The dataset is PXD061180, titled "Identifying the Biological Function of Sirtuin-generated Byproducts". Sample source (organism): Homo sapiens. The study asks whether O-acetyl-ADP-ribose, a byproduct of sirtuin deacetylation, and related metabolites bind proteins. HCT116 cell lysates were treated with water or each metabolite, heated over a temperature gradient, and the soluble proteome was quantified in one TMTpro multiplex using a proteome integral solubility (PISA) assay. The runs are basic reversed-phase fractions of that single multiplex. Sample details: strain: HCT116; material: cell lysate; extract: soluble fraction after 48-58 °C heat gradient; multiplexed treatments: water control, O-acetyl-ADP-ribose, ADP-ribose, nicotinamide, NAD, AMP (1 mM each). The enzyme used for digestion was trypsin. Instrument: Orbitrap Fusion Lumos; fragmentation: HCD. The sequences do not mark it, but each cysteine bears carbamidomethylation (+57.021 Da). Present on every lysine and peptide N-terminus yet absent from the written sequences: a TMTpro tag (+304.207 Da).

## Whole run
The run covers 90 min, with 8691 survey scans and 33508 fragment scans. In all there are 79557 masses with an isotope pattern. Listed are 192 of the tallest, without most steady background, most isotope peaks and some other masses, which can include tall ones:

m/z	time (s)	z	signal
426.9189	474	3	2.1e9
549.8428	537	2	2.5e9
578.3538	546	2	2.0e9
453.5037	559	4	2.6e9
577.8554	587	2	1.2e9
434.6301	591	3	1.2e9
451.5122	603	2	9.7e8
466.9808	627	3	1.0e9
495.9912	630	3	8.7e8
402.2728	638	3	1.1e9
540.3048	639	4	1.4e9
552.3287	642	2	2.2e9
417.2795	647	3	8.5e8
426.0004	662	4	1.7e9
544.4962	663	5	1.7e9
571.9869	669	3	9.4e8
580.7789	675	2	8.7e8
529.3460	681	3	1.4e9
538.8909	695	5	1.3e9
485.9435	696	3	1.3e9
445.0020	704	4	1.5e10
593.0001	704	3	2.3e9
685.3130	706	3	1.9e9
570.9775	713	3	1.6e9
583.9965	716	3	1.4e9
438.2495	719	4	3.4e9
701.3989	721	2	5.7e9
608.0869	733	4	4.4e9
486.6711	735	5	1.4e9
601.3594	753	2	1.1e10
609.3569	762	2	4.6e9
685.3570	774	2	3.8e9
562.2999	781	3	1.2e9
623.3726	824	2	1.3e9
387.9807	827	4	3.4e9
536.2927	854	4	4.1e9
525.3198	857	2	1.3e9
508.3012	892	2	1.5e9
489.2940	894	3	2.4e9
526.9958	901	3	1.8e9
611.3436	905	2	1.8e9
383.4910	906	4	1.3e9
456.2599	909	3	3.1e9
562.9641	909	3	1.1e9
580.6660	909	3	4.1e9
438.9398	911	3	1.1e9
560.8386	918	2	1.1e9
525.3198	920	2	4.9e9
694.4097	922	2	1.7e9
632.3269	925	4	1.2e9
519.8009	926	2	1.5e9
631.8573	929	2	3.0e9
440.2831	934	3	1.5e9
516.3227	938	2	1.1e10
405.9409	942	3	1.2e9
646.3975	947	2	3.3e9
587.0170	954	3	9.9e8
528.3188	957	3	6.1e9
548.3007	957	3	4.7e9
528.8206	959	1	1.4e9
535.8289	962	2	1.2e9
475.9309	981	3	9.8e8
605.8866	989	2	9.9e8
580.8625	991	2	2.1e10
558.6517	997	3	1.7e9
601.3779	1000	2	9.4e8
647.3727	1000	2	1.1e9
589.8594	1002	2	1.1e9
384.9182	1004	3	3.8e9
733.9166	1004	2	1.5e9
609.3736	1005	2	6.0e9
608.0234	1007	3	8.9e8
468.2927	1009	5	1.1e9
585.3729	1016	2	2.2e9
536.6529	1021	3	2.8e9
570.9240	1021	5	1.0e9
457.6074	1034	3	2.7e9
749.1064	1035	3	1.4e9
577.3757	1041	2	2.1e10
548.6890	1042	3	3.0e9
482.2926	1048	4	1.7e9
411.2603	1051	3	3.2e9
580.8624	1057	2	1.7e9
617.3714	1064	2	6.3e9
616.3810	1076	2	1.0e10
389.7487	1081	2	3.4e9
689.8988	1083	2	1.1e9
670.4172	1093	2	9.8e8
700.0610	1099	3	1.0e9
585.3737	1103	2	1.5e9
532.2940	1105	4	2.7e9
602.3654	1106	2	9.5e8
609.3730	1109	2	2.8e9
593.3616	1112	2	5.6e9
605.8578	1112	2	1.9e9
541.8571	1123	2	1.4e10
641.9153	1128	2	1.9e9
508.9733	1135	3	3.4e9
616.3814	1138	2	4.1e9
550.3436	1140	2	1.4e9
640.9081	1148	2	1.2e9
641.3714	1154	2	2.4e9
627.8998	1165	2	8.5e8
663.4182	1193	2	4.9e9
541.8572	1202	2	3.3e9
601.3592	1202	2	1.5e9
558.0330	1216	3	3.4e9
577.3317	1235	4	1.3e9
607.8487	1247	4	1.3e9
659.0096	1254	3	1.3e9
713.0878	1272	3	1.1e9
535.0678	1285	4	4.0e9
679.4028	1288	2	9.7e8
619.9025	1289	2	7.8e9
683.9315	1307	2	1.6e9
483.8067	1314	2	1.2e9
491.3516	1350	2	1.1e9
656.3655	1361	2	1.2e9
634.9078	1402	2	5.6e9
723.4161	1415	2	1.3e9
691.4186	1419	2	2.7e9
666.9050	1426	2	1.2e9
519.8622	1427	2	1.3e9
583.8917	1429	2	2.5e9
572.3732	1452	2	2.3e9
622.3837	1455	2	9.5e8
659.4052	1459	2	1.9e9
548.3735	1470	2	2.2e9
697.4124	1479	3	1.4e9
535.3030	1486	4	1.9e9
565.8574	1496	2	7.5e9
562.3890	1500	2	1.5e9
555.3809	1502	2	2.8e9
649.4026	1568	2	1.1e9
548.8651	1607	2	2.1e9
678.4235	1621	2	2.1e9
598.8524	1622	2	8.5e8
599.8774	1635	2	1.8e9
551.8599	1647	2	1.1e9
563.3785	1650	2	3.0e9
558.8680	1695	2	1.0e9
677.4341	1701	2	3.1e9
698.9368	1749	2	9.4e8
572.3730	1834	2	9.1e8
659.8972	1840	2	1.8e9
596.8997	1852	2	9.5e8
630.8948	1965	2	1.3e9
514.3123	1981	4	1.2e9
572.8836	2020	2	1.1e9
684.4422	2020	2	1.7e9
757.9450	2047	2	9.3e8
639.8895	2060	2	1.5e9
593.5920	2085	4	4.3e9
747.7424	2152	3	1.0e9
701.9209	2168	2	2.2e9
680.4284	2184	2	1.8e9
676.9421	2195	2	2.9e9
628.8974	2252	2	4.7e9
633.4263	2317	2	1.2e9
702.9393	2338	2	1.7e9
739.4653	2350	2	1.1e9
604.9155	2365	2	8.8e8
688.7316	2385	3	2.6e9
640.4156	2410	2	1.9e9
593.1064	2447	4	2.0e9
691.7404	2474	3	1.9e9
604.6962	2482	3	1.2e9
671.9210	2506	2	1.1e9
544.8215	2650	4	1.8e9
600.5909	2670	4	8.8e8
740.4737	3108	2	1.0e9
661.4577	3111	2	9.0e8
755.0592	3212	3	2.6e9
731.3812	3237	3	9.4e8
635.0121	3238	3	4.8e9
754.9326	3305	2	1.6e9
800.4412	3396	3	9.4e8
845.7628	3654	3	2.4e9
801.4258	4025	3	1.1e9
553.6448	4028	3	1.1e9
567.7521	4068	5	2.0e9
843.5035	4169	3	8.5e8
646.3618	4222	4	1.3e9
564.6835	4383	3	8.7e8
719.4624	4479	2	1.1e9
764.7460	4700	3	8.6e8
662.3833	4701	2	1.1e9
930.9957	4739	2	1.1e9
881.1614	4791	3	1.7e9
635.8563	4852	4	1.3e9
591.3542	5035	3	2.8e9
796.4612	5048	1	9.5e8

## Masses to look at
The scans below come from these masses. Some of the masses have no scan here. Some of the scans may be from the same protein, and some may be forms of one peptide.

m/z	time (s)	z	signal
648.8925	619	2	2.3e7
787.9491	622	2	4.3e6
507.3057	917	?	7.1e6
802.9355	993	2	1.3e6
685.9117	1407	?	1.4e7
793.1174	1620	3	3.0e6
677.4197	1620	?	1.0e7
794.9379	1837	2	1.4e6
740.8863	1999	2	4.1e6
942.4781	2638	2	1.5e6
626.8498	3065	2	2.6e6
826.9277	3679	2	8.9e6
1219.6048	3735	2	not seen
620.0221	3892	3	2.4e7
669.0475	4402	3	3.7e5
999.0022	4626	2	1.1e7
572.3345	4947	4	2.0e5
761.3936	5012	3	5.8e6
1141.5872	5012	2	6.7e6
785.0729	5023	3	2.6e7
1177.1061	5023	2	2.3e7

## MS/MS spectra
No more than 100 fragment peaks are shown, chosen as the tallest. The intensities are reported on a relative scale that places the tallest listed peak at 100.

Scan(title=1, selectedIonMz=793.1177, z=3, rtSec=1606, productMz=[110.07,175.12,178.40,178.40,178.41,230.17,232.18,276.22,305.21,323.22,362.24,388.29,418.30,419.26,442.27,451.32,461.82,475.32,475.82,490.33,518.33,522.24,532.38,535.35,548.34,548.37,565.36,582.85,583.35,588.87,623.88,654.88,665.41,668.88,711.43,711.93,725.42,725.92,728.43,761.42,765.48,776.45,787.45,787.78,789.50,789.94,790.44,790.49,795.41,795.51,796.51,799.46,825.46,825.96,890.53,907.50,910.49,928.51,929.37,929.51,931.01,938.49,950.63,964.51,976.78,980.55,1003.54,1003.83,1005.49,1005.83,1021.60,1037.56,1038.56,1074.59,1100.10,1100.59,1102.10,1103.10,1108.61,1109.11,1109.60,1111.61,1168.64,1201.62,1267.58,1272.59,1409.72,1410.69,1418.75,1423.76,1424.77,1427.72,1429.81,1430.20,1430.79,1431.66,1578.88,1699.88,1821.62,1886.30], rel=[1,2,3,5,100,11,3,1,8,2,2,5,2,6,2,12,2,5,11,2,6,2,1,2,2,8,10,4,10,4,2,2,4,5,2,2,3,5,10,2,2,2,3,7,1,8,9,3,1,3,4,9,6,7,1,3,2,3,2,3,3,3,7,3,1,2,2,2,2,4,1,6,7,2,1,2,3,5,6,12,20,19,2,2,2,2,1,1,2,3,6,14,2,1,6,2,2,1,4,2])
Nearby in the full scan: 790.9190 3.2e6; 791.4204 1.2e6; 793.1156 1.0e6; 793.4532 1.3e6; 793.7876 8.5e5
Annotation:
- 1427.72: y9
- 451.32: y1
- 475.82: b3++
- 565.36: y2
- 728.43: y3
- 799.46: y4
- 790.44: b8++ isotope
- 305.21: intact tag
- 789.94: b8++
- 825.96: b9++ isotope
- 787.78: precursor-NH3+++ isotope
- 950.63: b3
- 419.26: b1
- 825.46: b9++
- 518.33: b2
- 725.92: b7++ isotope
- 668.88: b6++
- 588.87: b5++
- 929.51: y5 isotope
- 928.51: y5
- 725.42: b7++
- 787.45: precursor-NH3+++
- 1201.62: y7
- 490.33: a2
- 1578.88: b8
- 910.49: y5-H2O
- 548.34: y2-NH3
- 1410.69: y9-NH3
Rank 1: NVKPECLEAYNK, 99%
Protein: Protein NipSnap homolog 2 (NIPSNAP2, O75323)

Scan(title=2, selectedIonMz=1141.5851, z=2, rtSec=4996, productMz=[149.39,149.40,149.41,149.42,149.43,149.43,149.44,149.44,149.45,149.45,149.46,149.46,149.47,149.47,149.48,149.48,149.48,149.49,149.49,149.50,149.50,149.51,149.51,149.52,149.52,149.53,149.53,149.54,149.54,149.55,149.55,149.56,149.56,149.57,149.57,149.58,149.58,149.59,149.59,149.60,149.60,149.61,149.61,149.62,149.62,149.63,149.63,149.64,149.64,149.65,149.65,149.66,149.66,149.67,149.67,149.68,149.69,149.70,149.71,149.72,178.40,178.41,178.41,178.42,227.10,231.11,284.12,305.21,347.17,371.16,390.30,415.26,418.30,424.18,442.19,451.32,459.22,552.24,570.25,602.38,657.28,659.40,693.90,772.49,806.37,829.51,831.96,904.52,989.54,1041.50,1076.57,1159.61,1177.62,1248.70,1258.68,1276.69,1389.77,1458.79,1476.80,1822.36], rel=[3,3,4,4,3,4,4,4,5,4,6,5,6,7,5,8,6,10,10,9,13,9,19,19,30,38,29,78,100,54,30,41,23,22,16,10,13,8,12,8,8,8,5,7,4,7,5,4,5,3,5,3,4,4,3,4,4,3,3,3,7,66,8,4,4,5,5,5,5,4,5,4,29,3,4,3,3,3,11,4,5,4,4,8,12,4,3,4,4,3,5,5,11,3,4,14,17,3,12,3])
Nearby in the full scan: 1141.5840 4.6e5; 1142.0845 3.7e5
Annotation:
- 418.30: b1
- 1389.77: b11
- 1276.69: b10
- 806.37: y8
- 1476.80: b12
- 1177.62: b9
- 772.49: b5
- 1159.61: b9-H2O
- 390.30: a1
- 1076.57: b8
- 347.17: y3-H2O
- 305.21: intact tag
- 829.51: b6
- 989.54: b7
- 659.40: b4
- 1258.68: b10-H2O
- 602.38: b3
- 1458.79: b12-H2O
- 1248.70: a10
Rank 1: LPSGLGCSTVLSPEGSAQFA, 90%
Protein: Bifunctional phosphoribosylaminoimidazole carboxylase/phosphoribosylaminoimidazole succinocarboxamide synthetase (PAICS, P22234)

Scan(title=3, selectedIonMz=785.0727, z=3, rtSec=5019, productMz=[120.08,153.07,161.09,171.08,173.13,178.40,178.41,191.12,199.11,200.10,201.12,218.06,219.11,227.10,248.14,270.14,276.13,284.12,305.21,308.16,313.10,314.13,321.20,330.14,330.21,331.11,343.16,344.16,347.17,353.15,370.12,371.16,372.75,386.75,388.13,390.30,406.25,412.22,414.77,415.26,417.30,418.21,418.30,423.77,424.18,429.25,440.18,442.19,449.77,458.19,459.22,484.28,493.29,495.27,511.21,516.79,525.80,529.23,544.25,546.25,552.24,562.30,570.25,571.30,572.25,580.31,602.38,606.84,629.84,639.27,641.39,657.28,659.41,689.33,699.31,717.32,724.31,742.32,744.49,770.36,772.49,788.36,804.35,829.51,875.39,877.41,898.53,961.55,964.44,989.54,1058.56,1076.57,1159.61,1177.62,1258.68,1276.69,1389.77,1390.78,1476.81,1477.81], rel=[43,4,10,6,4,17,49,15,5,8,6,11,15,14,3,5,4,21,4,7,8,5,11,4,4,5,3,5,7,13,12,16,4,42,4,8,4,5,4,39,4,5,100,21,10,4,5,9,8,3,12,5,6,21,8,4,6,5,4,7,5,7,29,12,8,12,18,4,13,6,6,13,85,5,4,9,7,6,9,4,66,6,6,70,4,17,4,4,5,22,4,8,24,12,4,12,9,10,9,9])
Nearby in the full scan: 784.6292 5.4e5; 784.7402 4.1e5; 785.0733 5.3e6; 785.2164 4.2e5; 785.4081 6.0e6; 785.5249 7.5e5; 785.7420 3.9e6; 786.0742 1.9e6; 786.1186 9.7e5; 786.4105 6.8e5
Against scan 2, this peptide measures about 71.04 Da heavier. The peaks in common include that scan's b5, b6, b7, b8, b9, b10, b11 and b12. Moved by the same mass: that scan's y8 to 877.41 (y9 here).
Annotation:
- 418.30: b1
- 659.41: b4
- 829.51: b6
- 772.49: b5
- 120.08: Imm-F
- 570.25: PEGSAQ internal
- 1159.61: b9-H2O
- 989.54: b7
- 284.12: PEG internal
- 602.38: b3
- 877.41: y9
- 371.16: SPEG internal
- 191.12: FA-CO internal
- 219.11: FA internal
- 227.10: PE internal
- 1276.69: b10
- 1177.62: b9
- 218.06: GC internal
- 161.09: y2
- 1390.78: b11 isotope
- 442.19: PEGSA internal
- 1389.77: b11
- 1476.81: b12
- 1477.81: b12 isotope
- 744.49: a5
- 1076.57: b8
- 200.10: AQ internal
- 390.30: a1
- 572.25: PSGLGC internal
- 347.17: AQF internal
- 308.16: y3
- 201.12: TV internal
- 641.39: b4-H2O
- 412.22: PSGLG internal
- 199.11: PE-CO internal
- 344.16: GSAQ internal
- 418.21: y4-H2O
- 964.44: y10
- 314.13: SPE internal
- 961.55: a7
- 173.13: TV-CO internal
- 305.21: intact tag
- 276.13: QF internal
- 1058.56: b8-H2O
- 1258.68: b10-H2O
- 248.14: QF-CO internal
Rank 1: LPSGLGCSTVLSPEGSAQFAA, 99%
Protein: Bifunctional phosphoribosylaminoimidazole carboxylase/phosphoribosylaminoimidazole succinocarboxamide synthetase (PAICS, P22234)

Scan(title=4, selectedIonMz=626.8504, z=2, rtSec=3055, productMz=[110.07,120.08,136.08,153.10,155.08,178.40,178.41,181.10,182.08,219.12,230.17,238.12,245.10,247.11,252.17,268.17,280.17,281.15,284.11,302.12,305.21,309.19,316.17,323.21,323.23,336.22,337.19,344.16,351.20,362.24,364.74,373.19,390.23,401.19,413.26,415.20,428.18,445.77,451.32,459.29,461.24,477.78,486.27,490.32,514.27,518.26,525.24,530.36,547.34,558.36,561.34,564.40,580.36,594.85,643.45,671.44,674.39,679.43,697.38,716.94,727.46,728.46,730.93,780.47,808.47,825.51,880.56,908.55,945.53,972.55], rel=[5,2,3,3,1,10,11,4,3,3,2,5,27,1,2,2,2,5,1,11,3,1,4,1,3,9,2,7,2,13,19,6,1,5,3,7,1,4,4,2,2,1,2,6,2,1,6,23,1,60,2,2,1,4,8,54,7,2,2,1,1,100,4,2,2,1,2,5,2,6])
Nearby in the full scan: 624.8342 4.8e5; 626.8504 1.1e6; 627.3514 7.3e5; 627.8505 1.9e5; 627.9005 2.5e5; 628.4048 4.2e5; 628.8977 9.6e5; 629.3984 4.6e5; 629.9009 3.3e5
Annotation:
- 728.46: b5
- 558.36: b3
- 671.44: b4
- 245.10: PM(+15.99) internal
- 530.36: a3
- 362.24: b1
- 302.12: GPM(+15.99) internal
- 643.45: a4
- 344.16: PM(+15.99)V internal
- 415.20: LGPM(+15.99) internal
- 972.55: b7
- 525.24: y4
- 401.19: GPM(+15.99)V internal
- 908.55: b7-CH4SO
- 281.15: y2
- 594.85: precursor-CH4SO++
- 305.21: intact tag
- 182.08: y1
- 219.12: M(+15.99)V-CO internal
- 136.08: Imm-Y
- 461.24: y4-CH4SO
- 268.17: LGP internal
- 459.29: b2
- 825.51: b6
- 247.11: M(+15.99)V internal
- 518.26: y5-CH4SO
- 428.18: y3
- 155.08: GP internal
Rank 1: GPVLGPM(+15.99)VY, 99%
Protein: Ribonuclease H2 subunit A (RNASEH2A, O75792)

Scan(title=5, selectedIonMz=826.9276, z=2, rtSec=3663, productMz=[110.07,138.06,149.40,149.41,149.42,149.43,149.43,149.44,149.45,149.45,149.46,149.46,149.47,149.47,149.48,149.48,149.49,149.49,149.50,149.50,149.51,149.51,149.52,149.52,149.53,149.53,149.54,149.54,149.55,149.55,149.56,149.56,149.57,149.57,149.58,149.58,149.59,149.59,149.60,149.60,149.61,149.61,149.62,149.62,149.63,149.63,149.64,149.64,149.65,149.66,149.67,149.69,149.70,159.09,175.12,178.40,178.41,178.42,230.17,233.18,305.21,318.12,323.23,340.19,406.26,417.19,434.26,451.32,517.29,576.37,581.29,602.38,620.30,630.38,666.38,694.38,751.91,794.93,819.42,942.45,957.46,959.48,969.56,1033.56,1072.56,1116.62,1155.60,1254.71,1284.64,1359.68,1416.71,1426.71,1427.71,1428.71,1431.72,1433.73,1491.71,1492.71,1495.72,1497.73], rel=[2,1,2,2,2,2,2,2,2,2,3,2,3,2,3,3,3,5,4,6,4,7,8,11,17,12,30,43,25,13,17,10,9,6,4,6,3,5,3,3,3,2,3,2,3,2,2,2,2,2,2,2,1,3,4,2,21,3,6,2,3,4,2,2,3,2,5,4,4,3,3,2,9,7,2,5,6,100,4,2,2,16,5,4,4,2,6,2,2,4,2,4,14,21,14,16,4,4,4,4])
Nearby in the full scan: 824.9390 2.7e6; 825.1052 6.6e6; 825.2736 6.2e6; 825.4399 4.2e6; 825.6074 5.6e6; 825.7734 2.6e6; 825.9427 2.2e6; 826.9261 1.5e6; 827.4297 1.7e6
Annotation:
- 794.93: precursor-CH4SO++
- 959.48: y7
- 620.30: y4
- 630.38: b3-CH4SO
- 1155.60: y9-CH4SO
- 694.38: b3
- 434.26: b1
- 969.56: b6-CH4SO
- 175.12: y1
- 1072.56: y8
- 517.29: b2-CH4SO
- 1033.56: b6
- 318.12: y2-NH3
- 305.21: intact tag
- 159.09: Imm-W
- 406.26: a1
- 581.29: b2
- 1254.71: b8-CH4SO
- 666.38: a3
- 942.45: y7-NH3
- 417.19: y3-NH3
Rank 1: EM(+15.99)IPIEWVCR, 60%
Protein: Bifunctional phosphoribosylaminoimidazole carboxylase/phosphoribosylaminoimidazole succinocarboxamide synthetase (PAICS, P22234), if the peptide is right

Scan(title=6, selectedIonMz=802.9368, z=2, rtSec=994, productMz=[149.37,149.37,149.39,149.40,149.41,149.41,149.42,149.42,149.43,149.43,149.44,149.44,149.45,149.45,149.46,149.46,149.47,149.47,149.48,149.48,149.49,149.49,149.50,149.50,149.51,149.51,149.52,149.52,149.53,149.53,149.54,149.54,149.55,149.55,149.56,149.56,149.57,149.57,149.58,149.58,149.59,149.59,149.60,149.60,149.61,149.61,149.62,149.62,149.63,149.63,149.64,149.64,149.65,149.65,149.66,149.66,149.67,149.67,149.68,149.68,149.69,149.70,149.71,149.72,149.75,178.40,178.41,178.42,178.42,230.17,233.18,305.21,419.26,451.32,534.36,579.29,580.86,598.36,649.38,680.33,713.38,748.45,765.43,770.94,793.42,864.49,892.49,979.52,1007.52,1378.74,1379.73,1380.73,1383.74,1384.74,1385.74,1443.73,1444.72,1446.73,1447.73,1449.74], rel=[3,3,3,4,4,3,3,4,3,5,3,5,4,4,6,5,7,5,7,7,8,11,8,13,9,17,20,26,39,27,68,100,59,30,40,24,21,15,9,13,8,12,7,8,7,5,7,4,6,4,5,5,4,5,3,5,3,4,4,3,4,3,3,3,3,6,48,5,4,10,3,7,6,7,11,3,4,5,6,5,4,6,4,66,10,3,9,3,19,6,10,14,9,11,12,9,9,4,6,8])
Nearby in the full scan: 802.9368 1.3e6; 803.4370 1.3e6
Annotation:
- 770.94: precursor-CH4SO++
- 1007.52: b6
- 534.36: y2-CH4SO
- 793.42: b4
- 892.49: b5
- 451.32: y1
- 305.21: intact tag
- 419.26: b1
- 748.45: y4-CH4SO
- 649.38: y3-CH4SO
- 598.36: y2
- 680.33: b3
- 765.43: a4
- 713.38: y3
- 979.52: a6
- 864.49: a5
- 579.29: b2
Rank 1: NCTLVDM(+15.99)K, 85%
Protein: Bifunctional phosphoribosylaminoimidazole carboxylase/phosphoribosylaminoimidazole succinocarboxamide synthetase (PAICS, P22234)

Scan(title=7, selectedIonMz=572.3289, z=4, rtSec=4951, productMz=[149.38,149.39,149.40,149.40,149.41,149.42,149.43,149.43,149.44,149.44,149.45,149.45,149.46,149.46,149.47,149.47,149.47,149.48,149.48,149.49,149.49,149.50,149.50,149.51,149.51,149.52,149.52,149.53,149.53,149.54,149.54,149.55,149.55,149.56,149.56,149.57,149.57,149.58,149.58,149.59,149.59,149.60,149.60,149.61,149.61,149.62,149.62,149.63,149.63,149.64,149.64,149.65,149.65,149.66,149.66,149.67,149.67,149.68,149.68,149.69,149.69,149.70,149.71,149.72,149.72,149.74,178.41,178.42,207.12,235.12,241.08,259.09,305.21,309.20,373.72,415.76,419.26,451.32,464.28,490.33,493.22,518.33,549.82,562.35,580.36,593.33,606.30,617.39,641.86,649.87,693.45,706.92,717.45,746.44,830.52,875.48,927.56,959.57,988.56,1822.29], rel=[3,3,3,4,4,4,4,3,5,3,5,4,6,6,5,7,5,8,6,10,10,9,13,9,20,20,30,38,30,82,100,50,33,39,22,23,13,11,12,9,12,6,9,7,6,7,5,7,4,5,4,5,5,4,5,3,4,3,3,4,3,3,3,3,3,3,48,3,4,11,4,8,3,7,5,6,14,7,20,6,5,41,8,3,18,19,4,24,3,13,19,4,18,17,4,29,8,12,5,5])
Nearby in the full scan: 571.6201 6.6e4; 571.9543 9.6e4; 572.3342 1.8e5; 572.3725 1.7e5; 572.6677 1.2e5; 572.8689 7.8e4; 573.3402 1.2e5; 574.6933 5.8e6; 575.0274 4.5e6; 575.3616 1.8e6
Annotation:
- 518.33: b2
- 875.48: b5
- 617.39: b3
- 464.28: y5++
- 593.33: y8++
- 693.45: y3
- 580.36: y2
- 746.44: b4
- 419.26: b1
- 649.87: y9++
- 927.56: y5
- 549.82: y7++
- 451.32: y1
- 415.76: y4++
- 490.33: a2
- 988.56: b6
- 562.35: y2-H2O
- 305.21: intact tag
Rank 1: NVVEELLSGNPHIEK, 99%
Protein: Calcineurin B homologous protein 3 (TESC, Q96BS2)

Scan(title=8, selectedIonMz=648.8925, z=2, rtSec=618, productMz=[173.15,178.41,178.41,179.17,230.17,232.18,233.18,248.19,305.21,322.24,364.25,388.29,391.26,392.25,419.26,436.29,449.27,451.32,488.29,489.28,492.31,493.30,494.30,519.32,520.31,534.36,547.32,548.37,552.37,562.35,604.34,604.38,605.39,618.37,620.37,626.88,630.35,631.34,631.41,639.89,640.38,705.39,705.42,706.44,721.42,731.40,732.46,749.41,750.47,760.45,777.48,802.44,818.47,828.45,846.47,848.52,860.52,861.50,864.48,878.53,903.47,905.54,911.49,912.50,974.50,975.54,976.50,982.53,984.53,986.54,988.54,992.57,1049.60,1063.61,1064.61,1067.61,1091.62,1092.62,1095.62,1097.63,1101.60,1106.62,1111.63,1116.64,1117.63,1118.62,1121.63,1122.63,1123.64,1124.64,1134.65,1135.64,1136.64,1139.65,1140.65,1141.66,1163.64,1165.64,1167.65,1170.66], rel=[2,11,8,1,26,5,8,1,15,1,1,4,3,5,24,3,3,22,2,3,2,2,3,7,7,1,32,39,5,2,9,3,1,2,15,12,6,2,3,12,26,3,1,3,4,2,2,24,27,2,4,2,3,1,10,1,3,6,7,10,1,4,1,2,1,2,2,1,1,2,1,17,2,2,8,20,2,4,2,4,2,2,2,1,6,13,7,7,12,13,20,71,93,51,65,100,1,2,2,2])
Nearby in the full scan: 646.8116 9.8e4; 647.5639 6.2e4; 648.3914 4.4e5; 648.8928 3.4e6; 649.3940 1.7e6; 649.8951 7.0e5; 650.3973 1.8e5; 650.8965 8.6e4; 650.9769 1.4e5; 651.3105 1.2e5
Annotation:
- 548.37: y2
- 640.38: precursor-NH3++
- 749.41: b5
- 451.32: y1
- 305.21: intact tag
- 639.89: precursor-H2O++
- 846.47: b6
- 520.31: b3
- 630.35: b4-H2O
- 392.25: b1
- 905.54: y6
- 721.42: a5
- 777.48: y4
- 631.41: y3-H2O
- 449.27: b2
- 818.47: a6
- 760.45: y4-NH3
- 492.31: a3
- 731.40: b5-H2O
- 631.34: b4-NH3
- 364.25: a1
- 848.52: y5
- 828.45: b6-H2O
Rank 1: SGAQTPK, 50%
Protein: Adenomatous polyposis coli protein (APC, P25054), if the peptide is right

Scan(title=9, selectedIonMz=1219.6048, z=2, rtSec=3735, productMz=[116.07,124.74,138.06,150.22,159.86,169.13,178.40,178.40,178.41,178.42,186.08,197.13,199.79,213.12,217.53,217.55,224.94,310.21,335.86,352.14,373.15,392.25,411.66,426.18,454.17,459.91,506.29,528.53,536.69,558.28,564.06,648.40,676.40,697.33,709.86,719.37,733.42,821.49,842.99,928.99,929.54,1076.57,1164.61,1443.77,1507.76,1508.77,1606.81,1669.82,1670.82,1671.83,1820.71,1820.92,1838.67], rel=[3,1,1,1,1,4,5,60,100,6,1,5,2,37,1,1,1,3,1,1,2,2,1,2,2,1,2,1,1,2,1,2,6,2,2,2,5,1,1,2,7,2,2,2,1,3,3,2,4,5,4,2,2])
Annotation:
- 213.12: y2
- 929.54: b7
- 676.40: b4
- 1671.83: b14 2nd isotope
- 733.42: b5
- 1670.82: b14 isotope
- 116.07: y1
- 310.21: PVI internal
- 1669.82: b14
- 373.15: y3
- 392.25: b1
- 506.29: b2
- 648.40: a4
- 1076.57: b8
Rank 1: SNGLGPVM(+15.99)SGNTAYPVISCPP, 99%
Protein: Bifunctional phosphoribosylaminoimidazole carboxylase/phosphoribosylaminoimidazole succinocarboxamide synthetase (PAICS, P22234)

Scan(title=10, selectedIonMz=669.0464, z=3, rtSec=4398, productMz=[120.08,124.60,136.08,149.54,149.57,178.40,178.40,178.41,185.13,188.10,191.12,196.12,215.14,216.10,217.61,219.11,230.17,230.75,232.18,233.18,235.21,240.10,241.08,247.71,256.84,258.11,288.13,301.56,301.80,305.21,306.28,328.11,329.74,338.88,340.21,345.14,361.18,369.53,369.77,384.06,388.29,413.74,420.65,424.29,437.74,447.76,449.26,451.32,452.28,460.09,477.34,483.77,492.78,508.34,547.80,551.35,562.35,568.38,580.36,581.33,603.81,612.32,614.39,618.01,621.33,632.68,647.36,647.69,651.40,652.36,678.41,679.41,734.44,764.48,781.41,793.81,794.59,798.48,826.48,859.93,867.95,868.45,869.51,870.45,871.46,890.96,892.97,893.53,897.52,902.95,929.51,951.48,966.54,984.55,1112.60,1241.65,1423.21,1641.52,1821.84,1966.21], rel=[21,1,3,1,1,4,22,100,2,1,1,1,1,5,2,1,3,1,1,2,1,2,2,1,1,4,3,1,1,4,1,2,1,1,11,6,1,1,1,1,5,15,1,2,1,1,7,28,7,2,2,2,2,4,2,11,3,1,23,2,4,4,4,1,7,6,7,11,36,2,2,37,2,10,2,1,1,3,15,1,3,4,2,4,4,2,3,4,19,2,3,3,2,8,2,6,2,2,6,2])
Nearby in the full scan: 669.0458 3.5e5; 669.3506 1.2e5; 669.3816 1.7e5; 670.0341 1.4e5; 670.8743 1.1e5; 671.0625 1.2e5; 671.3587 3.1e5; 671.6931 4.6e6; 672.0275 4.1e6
Annotation:
- 679.41: b3
- 651.40: y3
- 451.32: y1
- 580.36: y2
- 120.08: Imm-F
- 897.52: b5
- 826.48: b4
- 551.35: b2
- 764.48: y4
- 984.55: b6
- 452.28: b1
- 345.14: SQE internal
- 1241.65: b8
- 216.10: SQ internal
- 305.21: intact tag
- 893.53: y5
- 258.11: QE internal
- 562.35: y2-H2O
- 798.48: a4
- 240.10: QE-H2O internal
- 1112.60: b7
- 966.54: b6-H2O
- 424.29: a1
- 185.13: LA internal
- 581.33: y8-H2O++
- 219.11: FA internal
- 191.12: FA-CO internal
- 188.10: SQ-CO internal
Rank 1: FVQFASQELAEK, 90%; or FVQFASQEIAEK, 10%
Protein: Heterogeneous nuclear ribonucleoprotein F (HNRNPF, P52597) (or a close relative)

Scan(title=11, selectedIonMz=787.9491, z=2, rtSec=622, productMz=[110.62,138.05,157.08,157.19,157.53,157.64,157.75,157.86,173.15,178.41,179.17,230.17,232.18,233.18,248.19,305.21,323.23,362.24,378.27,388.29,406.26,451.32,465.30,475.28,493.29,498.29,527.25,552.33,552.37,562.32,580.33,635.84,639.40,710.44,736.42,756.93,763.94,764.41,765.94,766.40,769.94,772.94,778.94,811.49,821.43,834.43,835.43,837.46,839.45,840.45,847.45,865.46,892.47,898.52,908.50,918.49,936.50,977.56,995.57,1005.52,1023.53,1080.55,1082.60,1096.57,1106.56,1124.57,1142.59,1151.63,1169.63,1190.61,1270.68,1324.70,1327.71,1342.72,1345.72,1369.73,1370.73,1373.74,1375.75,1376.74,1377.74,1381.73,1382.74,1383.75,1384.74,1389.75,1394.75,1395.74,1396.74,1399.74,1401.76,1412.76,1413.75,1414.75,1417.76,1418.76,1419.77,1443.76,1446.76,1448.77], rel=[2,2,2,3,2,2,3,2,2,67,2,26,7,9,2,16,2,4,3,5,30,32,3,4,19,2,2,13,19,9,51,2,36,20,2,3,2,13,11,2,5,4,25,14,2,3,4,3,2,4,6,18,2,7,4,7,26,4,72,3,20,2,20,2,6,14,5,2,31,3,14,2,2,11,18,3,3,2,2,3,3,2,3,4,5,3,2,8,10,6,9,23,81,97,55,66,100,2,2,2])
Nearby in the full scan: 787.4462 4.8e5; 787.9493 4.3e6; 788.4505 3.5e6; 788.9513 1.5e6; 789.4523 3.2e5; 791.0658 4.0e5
Annotation:
- 995.57: y7
- 580.33: b3
- 639.40: y3
- 451.32: y1
- 1169.63: y9
- 406.26: b1
- 936.50: b7
- 778.94: precursor-H2O++
- 1082.60: y8
- 710.44: y4
- 1023.53: b8
- 552.37: y2
- 493.29: b2
- 865.46: b6
- 305.21: intact tag
- 811.49: y5
- 1124.57: b9
- 764.41: b5
- 552.33: a3
- 562.32: b3-H2O
- 898.52: y6
- 918.49: b7-H2O
- 847.45: b6-H2O
- 1106.56: b9-H2O
- 908.50: a7
- 977.56: y7-H2O
- 475.28: b2-H2O
- 378.27: a1
- 1005.52: b8-H2O
- 837.46: a6
- 465.30: a2
- 736.42: a5
- 1096.57: a9
- 1151.63: y9-H2O
- 498.29: y7++
Rank 1: TSSPSTASTK, 99%
Protein: Adenomatous polyposis coli protein (APC, P25054)

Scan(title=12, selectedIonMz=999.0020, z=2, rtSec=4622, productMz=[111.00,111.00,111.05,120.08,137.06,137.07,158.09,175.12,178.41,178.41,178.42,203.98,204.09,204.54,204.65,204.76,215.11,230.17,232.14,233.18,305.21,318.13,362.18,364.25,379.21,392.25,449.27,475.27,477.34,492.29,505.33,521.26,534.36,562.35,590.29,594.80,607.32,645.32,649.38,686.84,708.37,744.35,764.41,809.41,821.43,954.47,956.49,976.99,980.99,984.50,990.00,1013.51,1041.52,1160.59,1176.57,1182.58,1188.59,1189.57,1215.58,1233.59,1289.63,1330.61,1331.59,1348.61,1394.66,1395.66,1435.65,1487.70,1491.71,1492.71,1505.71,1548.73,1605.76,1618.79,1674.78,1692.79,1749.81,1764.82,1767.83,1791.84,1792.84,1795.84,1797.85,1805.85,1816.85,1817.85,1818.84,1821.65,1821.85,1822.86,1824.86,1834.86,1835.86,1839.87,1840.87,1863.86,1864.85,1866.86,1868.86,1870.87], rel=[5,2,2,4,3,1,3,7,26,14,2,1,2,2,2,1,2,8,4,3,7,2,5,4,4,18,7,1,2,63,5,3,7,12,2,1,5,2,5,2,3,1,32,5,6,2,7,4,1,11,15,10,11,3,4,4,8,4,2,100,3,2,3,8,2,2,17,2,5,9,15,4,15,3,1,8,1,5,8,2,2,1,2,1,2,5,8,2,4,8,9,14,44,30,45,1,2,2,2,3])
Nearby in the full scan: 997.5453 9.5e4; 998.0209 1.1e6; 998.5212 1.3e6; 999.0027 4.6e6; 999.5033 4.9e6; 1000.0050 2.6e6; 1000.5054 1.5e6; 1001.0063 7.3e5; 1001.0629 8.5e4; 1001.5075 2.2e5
Annotation:
- 1233.59: y11
- 492.29: y4
- 764.41: b5
- 392.25: b1
- 1435.65: y13
- 1605.76: y15
- 990.00: precursor-H2O++
- 1505.71: b12
- 562.35: b3
- 984.50: b7
- 1041.52: b8
- 1013.51: y9
- 1348.61: y12
- 1188.59: b9
- 449.27: b2
- 175.12: y1
- 305.21: intact tag
- 534.36: a3
- 821.43: b6
- 362.18: y3-NH3
- 649.38: b4
- 607.32: y5
- 809.41: y7
- 379.21: y3
- 1176.57: y10
- 120.08: Imm-F
- 1548.73: y14
- 364.25: a1
- 232.14: y2
- 1618.79: b13
- 708.37: y6
- 158.09: y1-NH3
- 1289.63: b10
- 1160.59: a9
- 1331.59: y12-NH3
- 215.11: y2-NH3
- 1215.58: y11-H2O
- 318.13: TTD internal
- 1330.61: y12-H2O
- 590.29: y5-NH3
- 1487.70: b12-H2O
- 475.27: y4-NH3
Rank 1: SGLSDGYGFTTDLFGR, 99%
Protein: Heterogeneous nuclear ribonucleoprotein F (HNRNPF, P52597)

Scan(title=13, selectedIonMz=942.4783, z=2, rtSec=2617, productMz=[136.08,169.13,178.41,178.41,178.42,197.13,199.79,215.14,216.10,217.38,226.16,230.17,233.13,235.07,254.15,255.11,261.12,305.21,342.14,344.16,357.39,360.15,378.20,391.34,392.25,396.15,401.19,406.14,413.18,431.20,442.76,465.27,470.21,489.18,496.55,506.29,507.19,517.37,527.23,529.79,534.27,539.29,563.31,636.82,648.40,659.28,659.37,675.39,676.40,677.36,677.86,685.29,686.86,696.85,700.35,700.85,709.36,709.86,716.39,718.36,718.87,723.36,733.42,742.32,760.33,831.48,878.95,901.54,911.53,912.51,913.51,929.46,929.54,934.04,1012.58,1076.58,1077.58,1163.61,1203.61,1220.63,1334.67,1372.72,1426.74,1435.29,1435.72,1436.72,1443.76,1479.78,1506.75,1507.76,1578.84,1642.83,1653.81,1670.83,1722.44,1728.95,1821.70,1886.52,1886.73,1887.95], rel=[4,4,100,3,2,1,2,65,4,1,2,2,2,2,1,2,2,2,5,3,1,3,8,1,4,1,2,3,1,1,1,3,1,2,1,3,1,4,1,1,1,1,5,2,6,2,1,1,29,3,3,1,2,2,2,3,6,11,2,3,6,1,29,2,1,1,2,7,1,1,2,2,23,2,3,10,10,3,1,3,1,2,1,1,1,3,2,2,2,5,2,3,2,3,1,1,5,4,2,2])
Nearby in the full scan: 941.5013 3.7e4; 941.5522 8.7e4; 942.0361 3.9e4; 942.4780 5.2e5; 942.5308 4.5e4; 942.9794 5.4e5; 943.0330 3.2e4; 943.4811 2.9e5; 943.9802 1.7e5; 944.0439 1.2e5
Against scan 9, the neutral mass is about 554.25 Da lighter. The peaks in common include scan 9's b1, b2, b4, b5, b7 and b8.
Annotation:
- 215.14: y2
- 733.42: b5
- 676.40: b4
- 929.54: b7
- 1077.58: b8 isotope
- 1076.58: b8
- 378.20: y3
- 901.54: a7
- 648.40: a4
- 563.31: b3
- 392.25: b1
- 136.08: Imm-Y
- 506.29: b2
- 344.16: PVM(+15.99) internal
- 1220.63: b10
- 406.14: M(+15.99)SGN internal
- 1012.58: b8-CH4SO
- 1163.61: b9
- 360.15: SGNT internal
- 401.19: GPVM(+15.99) internal
- 1506.75: b13
- 305.21: intact tag
- 716.39: b5-NH3
- 1203.61: b10-NH3
- 912.51: b7-NH3
- 1435.72: b12
- 254.15: GPV internal
- 197.13: y2-H2O
- 659.37: b4-NH3
- 431.20: PVM(+15.99)S internal
- 1334.67: b11
- 911.53: b7-H2O
Rank 1: SNGLGPVM(+15.99)SGNTAYPV, 99%
Protein: Bifunctional phosphoribosylaminoimidazole carboxylase/phosphoribosylaminoimidazole succinocarboxamide synthetase (PAICS, P22234)

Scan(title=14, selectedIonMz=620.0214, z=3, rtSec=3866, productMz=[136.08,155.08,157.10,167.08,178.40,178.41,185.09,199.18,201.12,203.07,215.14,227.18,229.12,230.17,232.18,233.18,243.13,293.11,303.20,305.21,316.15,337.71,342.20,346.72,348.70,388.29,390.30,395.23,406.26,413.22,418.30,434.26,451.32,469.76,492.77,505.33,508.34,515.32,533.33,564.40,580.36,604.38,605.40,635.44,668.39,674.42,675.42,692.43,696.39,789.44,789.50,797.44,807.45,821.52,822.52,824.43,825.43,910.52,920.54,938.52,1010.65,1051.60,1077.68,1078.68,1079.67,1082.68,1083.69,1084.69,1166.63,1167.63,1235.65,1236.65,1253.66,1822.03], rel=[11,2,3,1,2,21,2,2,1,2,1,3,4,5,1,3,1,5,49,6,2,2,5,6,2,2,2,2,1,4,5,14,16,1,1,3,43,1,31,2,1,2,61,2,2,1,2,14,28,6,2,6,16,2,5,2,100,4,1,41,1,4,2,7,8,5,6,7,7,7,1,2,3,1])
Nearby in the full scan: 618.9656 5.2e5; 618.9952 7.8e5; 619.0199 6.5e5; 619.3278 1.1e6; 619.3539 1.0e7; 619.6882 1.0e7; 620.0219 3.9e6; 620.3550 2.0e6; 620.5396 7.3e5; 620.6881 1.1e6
Annotation:
- 825.43: b4
- 605.40: y3
- 303.20: y3++
- 508.34: y2
- 938.52: b5
- 533.33: b2
- 696.39: b3
- 451.32: y1
- 807.45: y5
- 692.43: y4
- 434.26: b1
- 136.08: Imm-Y
- 1167.63: b7 isotope
- 1166.63: b7
- 797.44: a4
- 789.44: y5-H2O
- 346.72: y4++
- 305.21: intact tag
- 293.11: YE internal
- 342.20: LLD internal
- 229.12: LD internal
- 910.52: a5
- 1051.60: b6
- 157.10: SP-CO internal
- 227.18: LL internal
- 505.33: a2
- 1253.66: b8
- 668.39: a3
- 199.18: LL-CO internal
- 395.23: y5-H2O++
- 203.07: DS internal
- 316.15: LDS internal
- 185.09: SP internal
- 155.08: PG internal
- 1236.65: b8-H2O isotope
- 337.71: y4-H2O++
- 1235.65: b8-H2O
- 243.13: EL internal
- 920.54: y6
- 674.42: y4-H2O
- 406.26: a1
- 515.32: b2-H2O
- 167.08: SP-H2O internal
- 215.14: EL-CO internal
- 201.12: LD-CO internal
Rank 1: EVYELLDSPGK, 99%
Protein: Bifunctional phosphoribosylaminoimidazole carboxylase/phosphoribosylaminoimidazole succinocarboxamide synthetase (PAICS, P22234)

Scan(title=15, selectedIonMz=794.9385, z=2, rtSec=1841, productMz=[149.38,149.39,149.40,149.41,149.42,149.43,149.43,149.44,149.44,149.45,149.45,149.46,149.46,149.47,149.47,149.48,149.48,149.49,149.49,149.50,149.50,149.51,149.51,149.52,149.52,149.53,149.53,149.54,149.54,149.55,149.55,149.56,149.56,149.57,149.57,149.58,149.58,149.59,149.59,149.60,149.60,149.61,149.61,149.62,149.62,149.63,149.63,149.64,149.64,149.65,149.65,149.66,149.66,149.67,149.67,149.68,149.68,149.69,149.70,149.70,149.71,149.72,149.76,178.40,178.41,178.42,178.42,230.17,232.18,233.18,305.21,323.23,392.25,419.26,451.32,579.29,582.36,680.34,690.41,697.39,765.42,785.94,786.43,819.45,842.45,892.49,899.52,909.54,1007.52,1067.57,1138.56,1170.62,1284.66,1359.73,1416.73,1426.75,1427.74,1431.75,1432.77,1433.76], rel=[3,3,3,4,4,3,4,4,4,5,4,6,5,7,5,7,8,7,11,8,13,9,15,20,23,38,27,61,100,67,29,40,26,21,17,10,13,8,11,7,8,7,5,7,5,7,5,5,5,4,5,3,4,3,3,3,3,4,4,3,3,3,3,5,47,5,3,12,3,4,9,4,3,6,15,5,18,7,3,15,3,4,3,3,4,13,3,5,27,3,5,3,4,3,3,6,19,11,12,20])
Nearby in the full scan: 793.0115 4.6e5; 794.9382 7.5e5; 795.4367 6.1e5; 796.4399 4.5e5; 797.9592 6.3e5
Against scan 6, this peptide measures about 16.00 Da lighter. Shared peaks include that scan's b1, b2, b3, b5, b6 and y1. Moved by the same mass: scan 6's y2 to 582.36, y3 to 697.39.
Annotation:
- 1007.52: b6
- 582.36: y2
- 697.39: y3
- 451.32: y1
- 892.49: b5
- 305.21: intact tag
- 680.34: b3
- 419.26: b1
- 1138.56: b7
- 579.29: b2
- 909.54: y5
- 785.94: precursor-H2O++
- 1170.62: y7
- 786.43: precursor-NH3++
Rank 1: NCTLVDMK, 65%
Protein: Bifunctional phosphoribosylaminoimidazole carboxylase/phosphoribosylaminoimidazole succinocarboxamide synthetase (PAICS, P22234), if the peptide is right

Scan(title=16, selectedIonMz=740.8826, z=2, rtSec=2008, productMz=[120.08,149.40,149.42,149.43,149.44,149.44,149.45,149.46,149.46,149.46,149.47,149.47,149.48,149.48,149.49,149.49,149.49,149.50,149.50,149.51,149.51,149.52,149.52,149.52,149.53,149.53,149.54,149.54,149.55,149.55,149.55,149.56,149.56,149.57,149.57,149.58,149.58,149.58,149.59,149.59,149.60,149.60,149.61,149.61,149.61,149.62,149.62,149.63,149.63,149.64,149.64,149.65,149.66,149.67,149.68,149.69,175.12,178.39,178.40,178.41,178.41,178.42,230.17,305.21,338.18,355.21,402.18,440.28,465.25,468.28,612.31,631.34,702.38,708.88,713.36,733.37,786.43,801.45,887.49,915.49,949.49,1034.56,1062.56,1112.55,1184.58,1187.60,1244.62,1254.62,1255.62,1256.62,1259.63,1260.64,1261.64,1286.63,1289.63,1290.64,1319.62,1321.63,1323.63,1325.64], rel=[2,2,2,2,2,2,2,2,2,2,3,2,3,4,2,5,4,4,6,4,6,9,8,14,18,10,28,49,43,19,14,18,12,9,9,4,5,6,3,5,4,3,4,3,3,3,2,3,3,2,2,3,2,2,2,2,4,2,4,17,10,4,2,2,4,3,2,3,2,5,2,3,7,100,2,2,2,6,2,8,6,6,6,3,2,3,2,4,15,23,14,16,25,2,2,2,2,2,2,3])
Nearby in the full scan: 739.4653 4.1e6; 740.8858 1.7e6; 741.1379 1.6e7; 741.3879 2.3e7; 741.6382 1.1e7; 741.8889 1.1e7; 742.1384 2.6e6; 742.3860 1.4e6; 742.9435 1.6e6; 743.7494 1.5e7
Annotation:
- 708.88: precursor-CH4SO++
- 915.49: b5
- 702.38: b3
- 1034.56: a6
- 801.45: b4
- 949.49: y8-CH4SO
- 1062.56: b6
- 468.28: b1
- 175.12: y1
- 631.34: b2
- 440.28: a1
- 355.21: y3-CH4SO
- 887.49: a5
- 402.18: y3-NH3
- 786.43: y7-CH4SO
- 305.21: intact tag
- 120.08: Imm-F
Rank 1: YYAVNFPM(+15.99)R, 90%
Protein: Histone deacetylase 2 (HDAC2, Q92769)

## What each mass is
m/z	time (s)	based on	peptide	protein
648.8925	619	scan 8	SGAQTPK (only a guess)	APC, if the peptide is right
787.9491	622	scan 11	TSSPSTASTK	APC
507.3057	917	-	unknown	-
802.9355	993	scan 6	NCTLVDM(+15.99)K	PAICS
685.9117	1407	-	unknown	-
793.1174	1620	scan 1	NVKPECLEAYNK	NIPSNAP2
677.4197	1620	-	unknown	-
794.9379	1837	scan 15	NCTLVDMK (uncertain)	PAICS, if the peptide is right
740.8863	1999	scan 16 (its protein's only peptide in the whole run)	YYAVNFPM(+15.99)R	HDAC2 (rests on one peptide)
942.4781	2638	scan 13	SNGLGPVM(+15.99)SGNTAYPV	PAICS
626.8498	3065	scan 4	GPVLGPM(+15.99)VY	RNASEH2A
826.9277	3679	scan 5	EM(+15.99)IPIEWVCR (uncertain)	PAICS, if the peptide is right
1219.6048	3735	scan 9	SNGLGPVM(+15.99)SGNTAYPVISCPP	PAICS
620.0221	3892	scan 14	EVYELLDSPGK	PAICS
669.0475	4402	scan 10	FVQFASQELAEK	HNRNPF (or a close relative)
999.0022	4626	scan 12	SGLSDGYGFTTDLFGR	HNRNPF
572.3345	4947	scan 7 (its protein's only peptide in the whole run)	NVVEELLSGNPHIEK	TESC (rests on one peptide)
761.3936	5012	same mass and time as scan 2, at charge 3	LPSGLGCSTVLSPEGSAQFA	PAICS
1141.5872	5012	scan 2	LPSGLGCSTVLSPEGSAQFA	PAICS
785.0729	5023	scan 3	LPSGLGCSTVLSPEGSAQFAA	PAICS
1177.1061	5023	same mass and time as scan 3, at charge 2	LPSGLGCSTVLSPEGSAQFAA	PAICS

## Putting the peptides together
- Scans 2, 3, 6, 9, 13 and 14: 6 peptides of Bifunctional phosphoribosylaminoimidazole carboxylase/phosphoribosylaminoimidazole succinocarboxamide synthetase (PAICS, P22234). These scans cover residues 20-30, 184-191, 332-352 and 368-388 of its 425 residues. Scans 5 and 15 may belong here too.
- Scans 10 and 12: 2 peptides of Heterogeneous nuclear ribonucleoprotein F (HNRNPF, P52597). These scans cover residues 156-167 and 247-262 of its 415 residues. 1 of the peptides could also come from a close relative.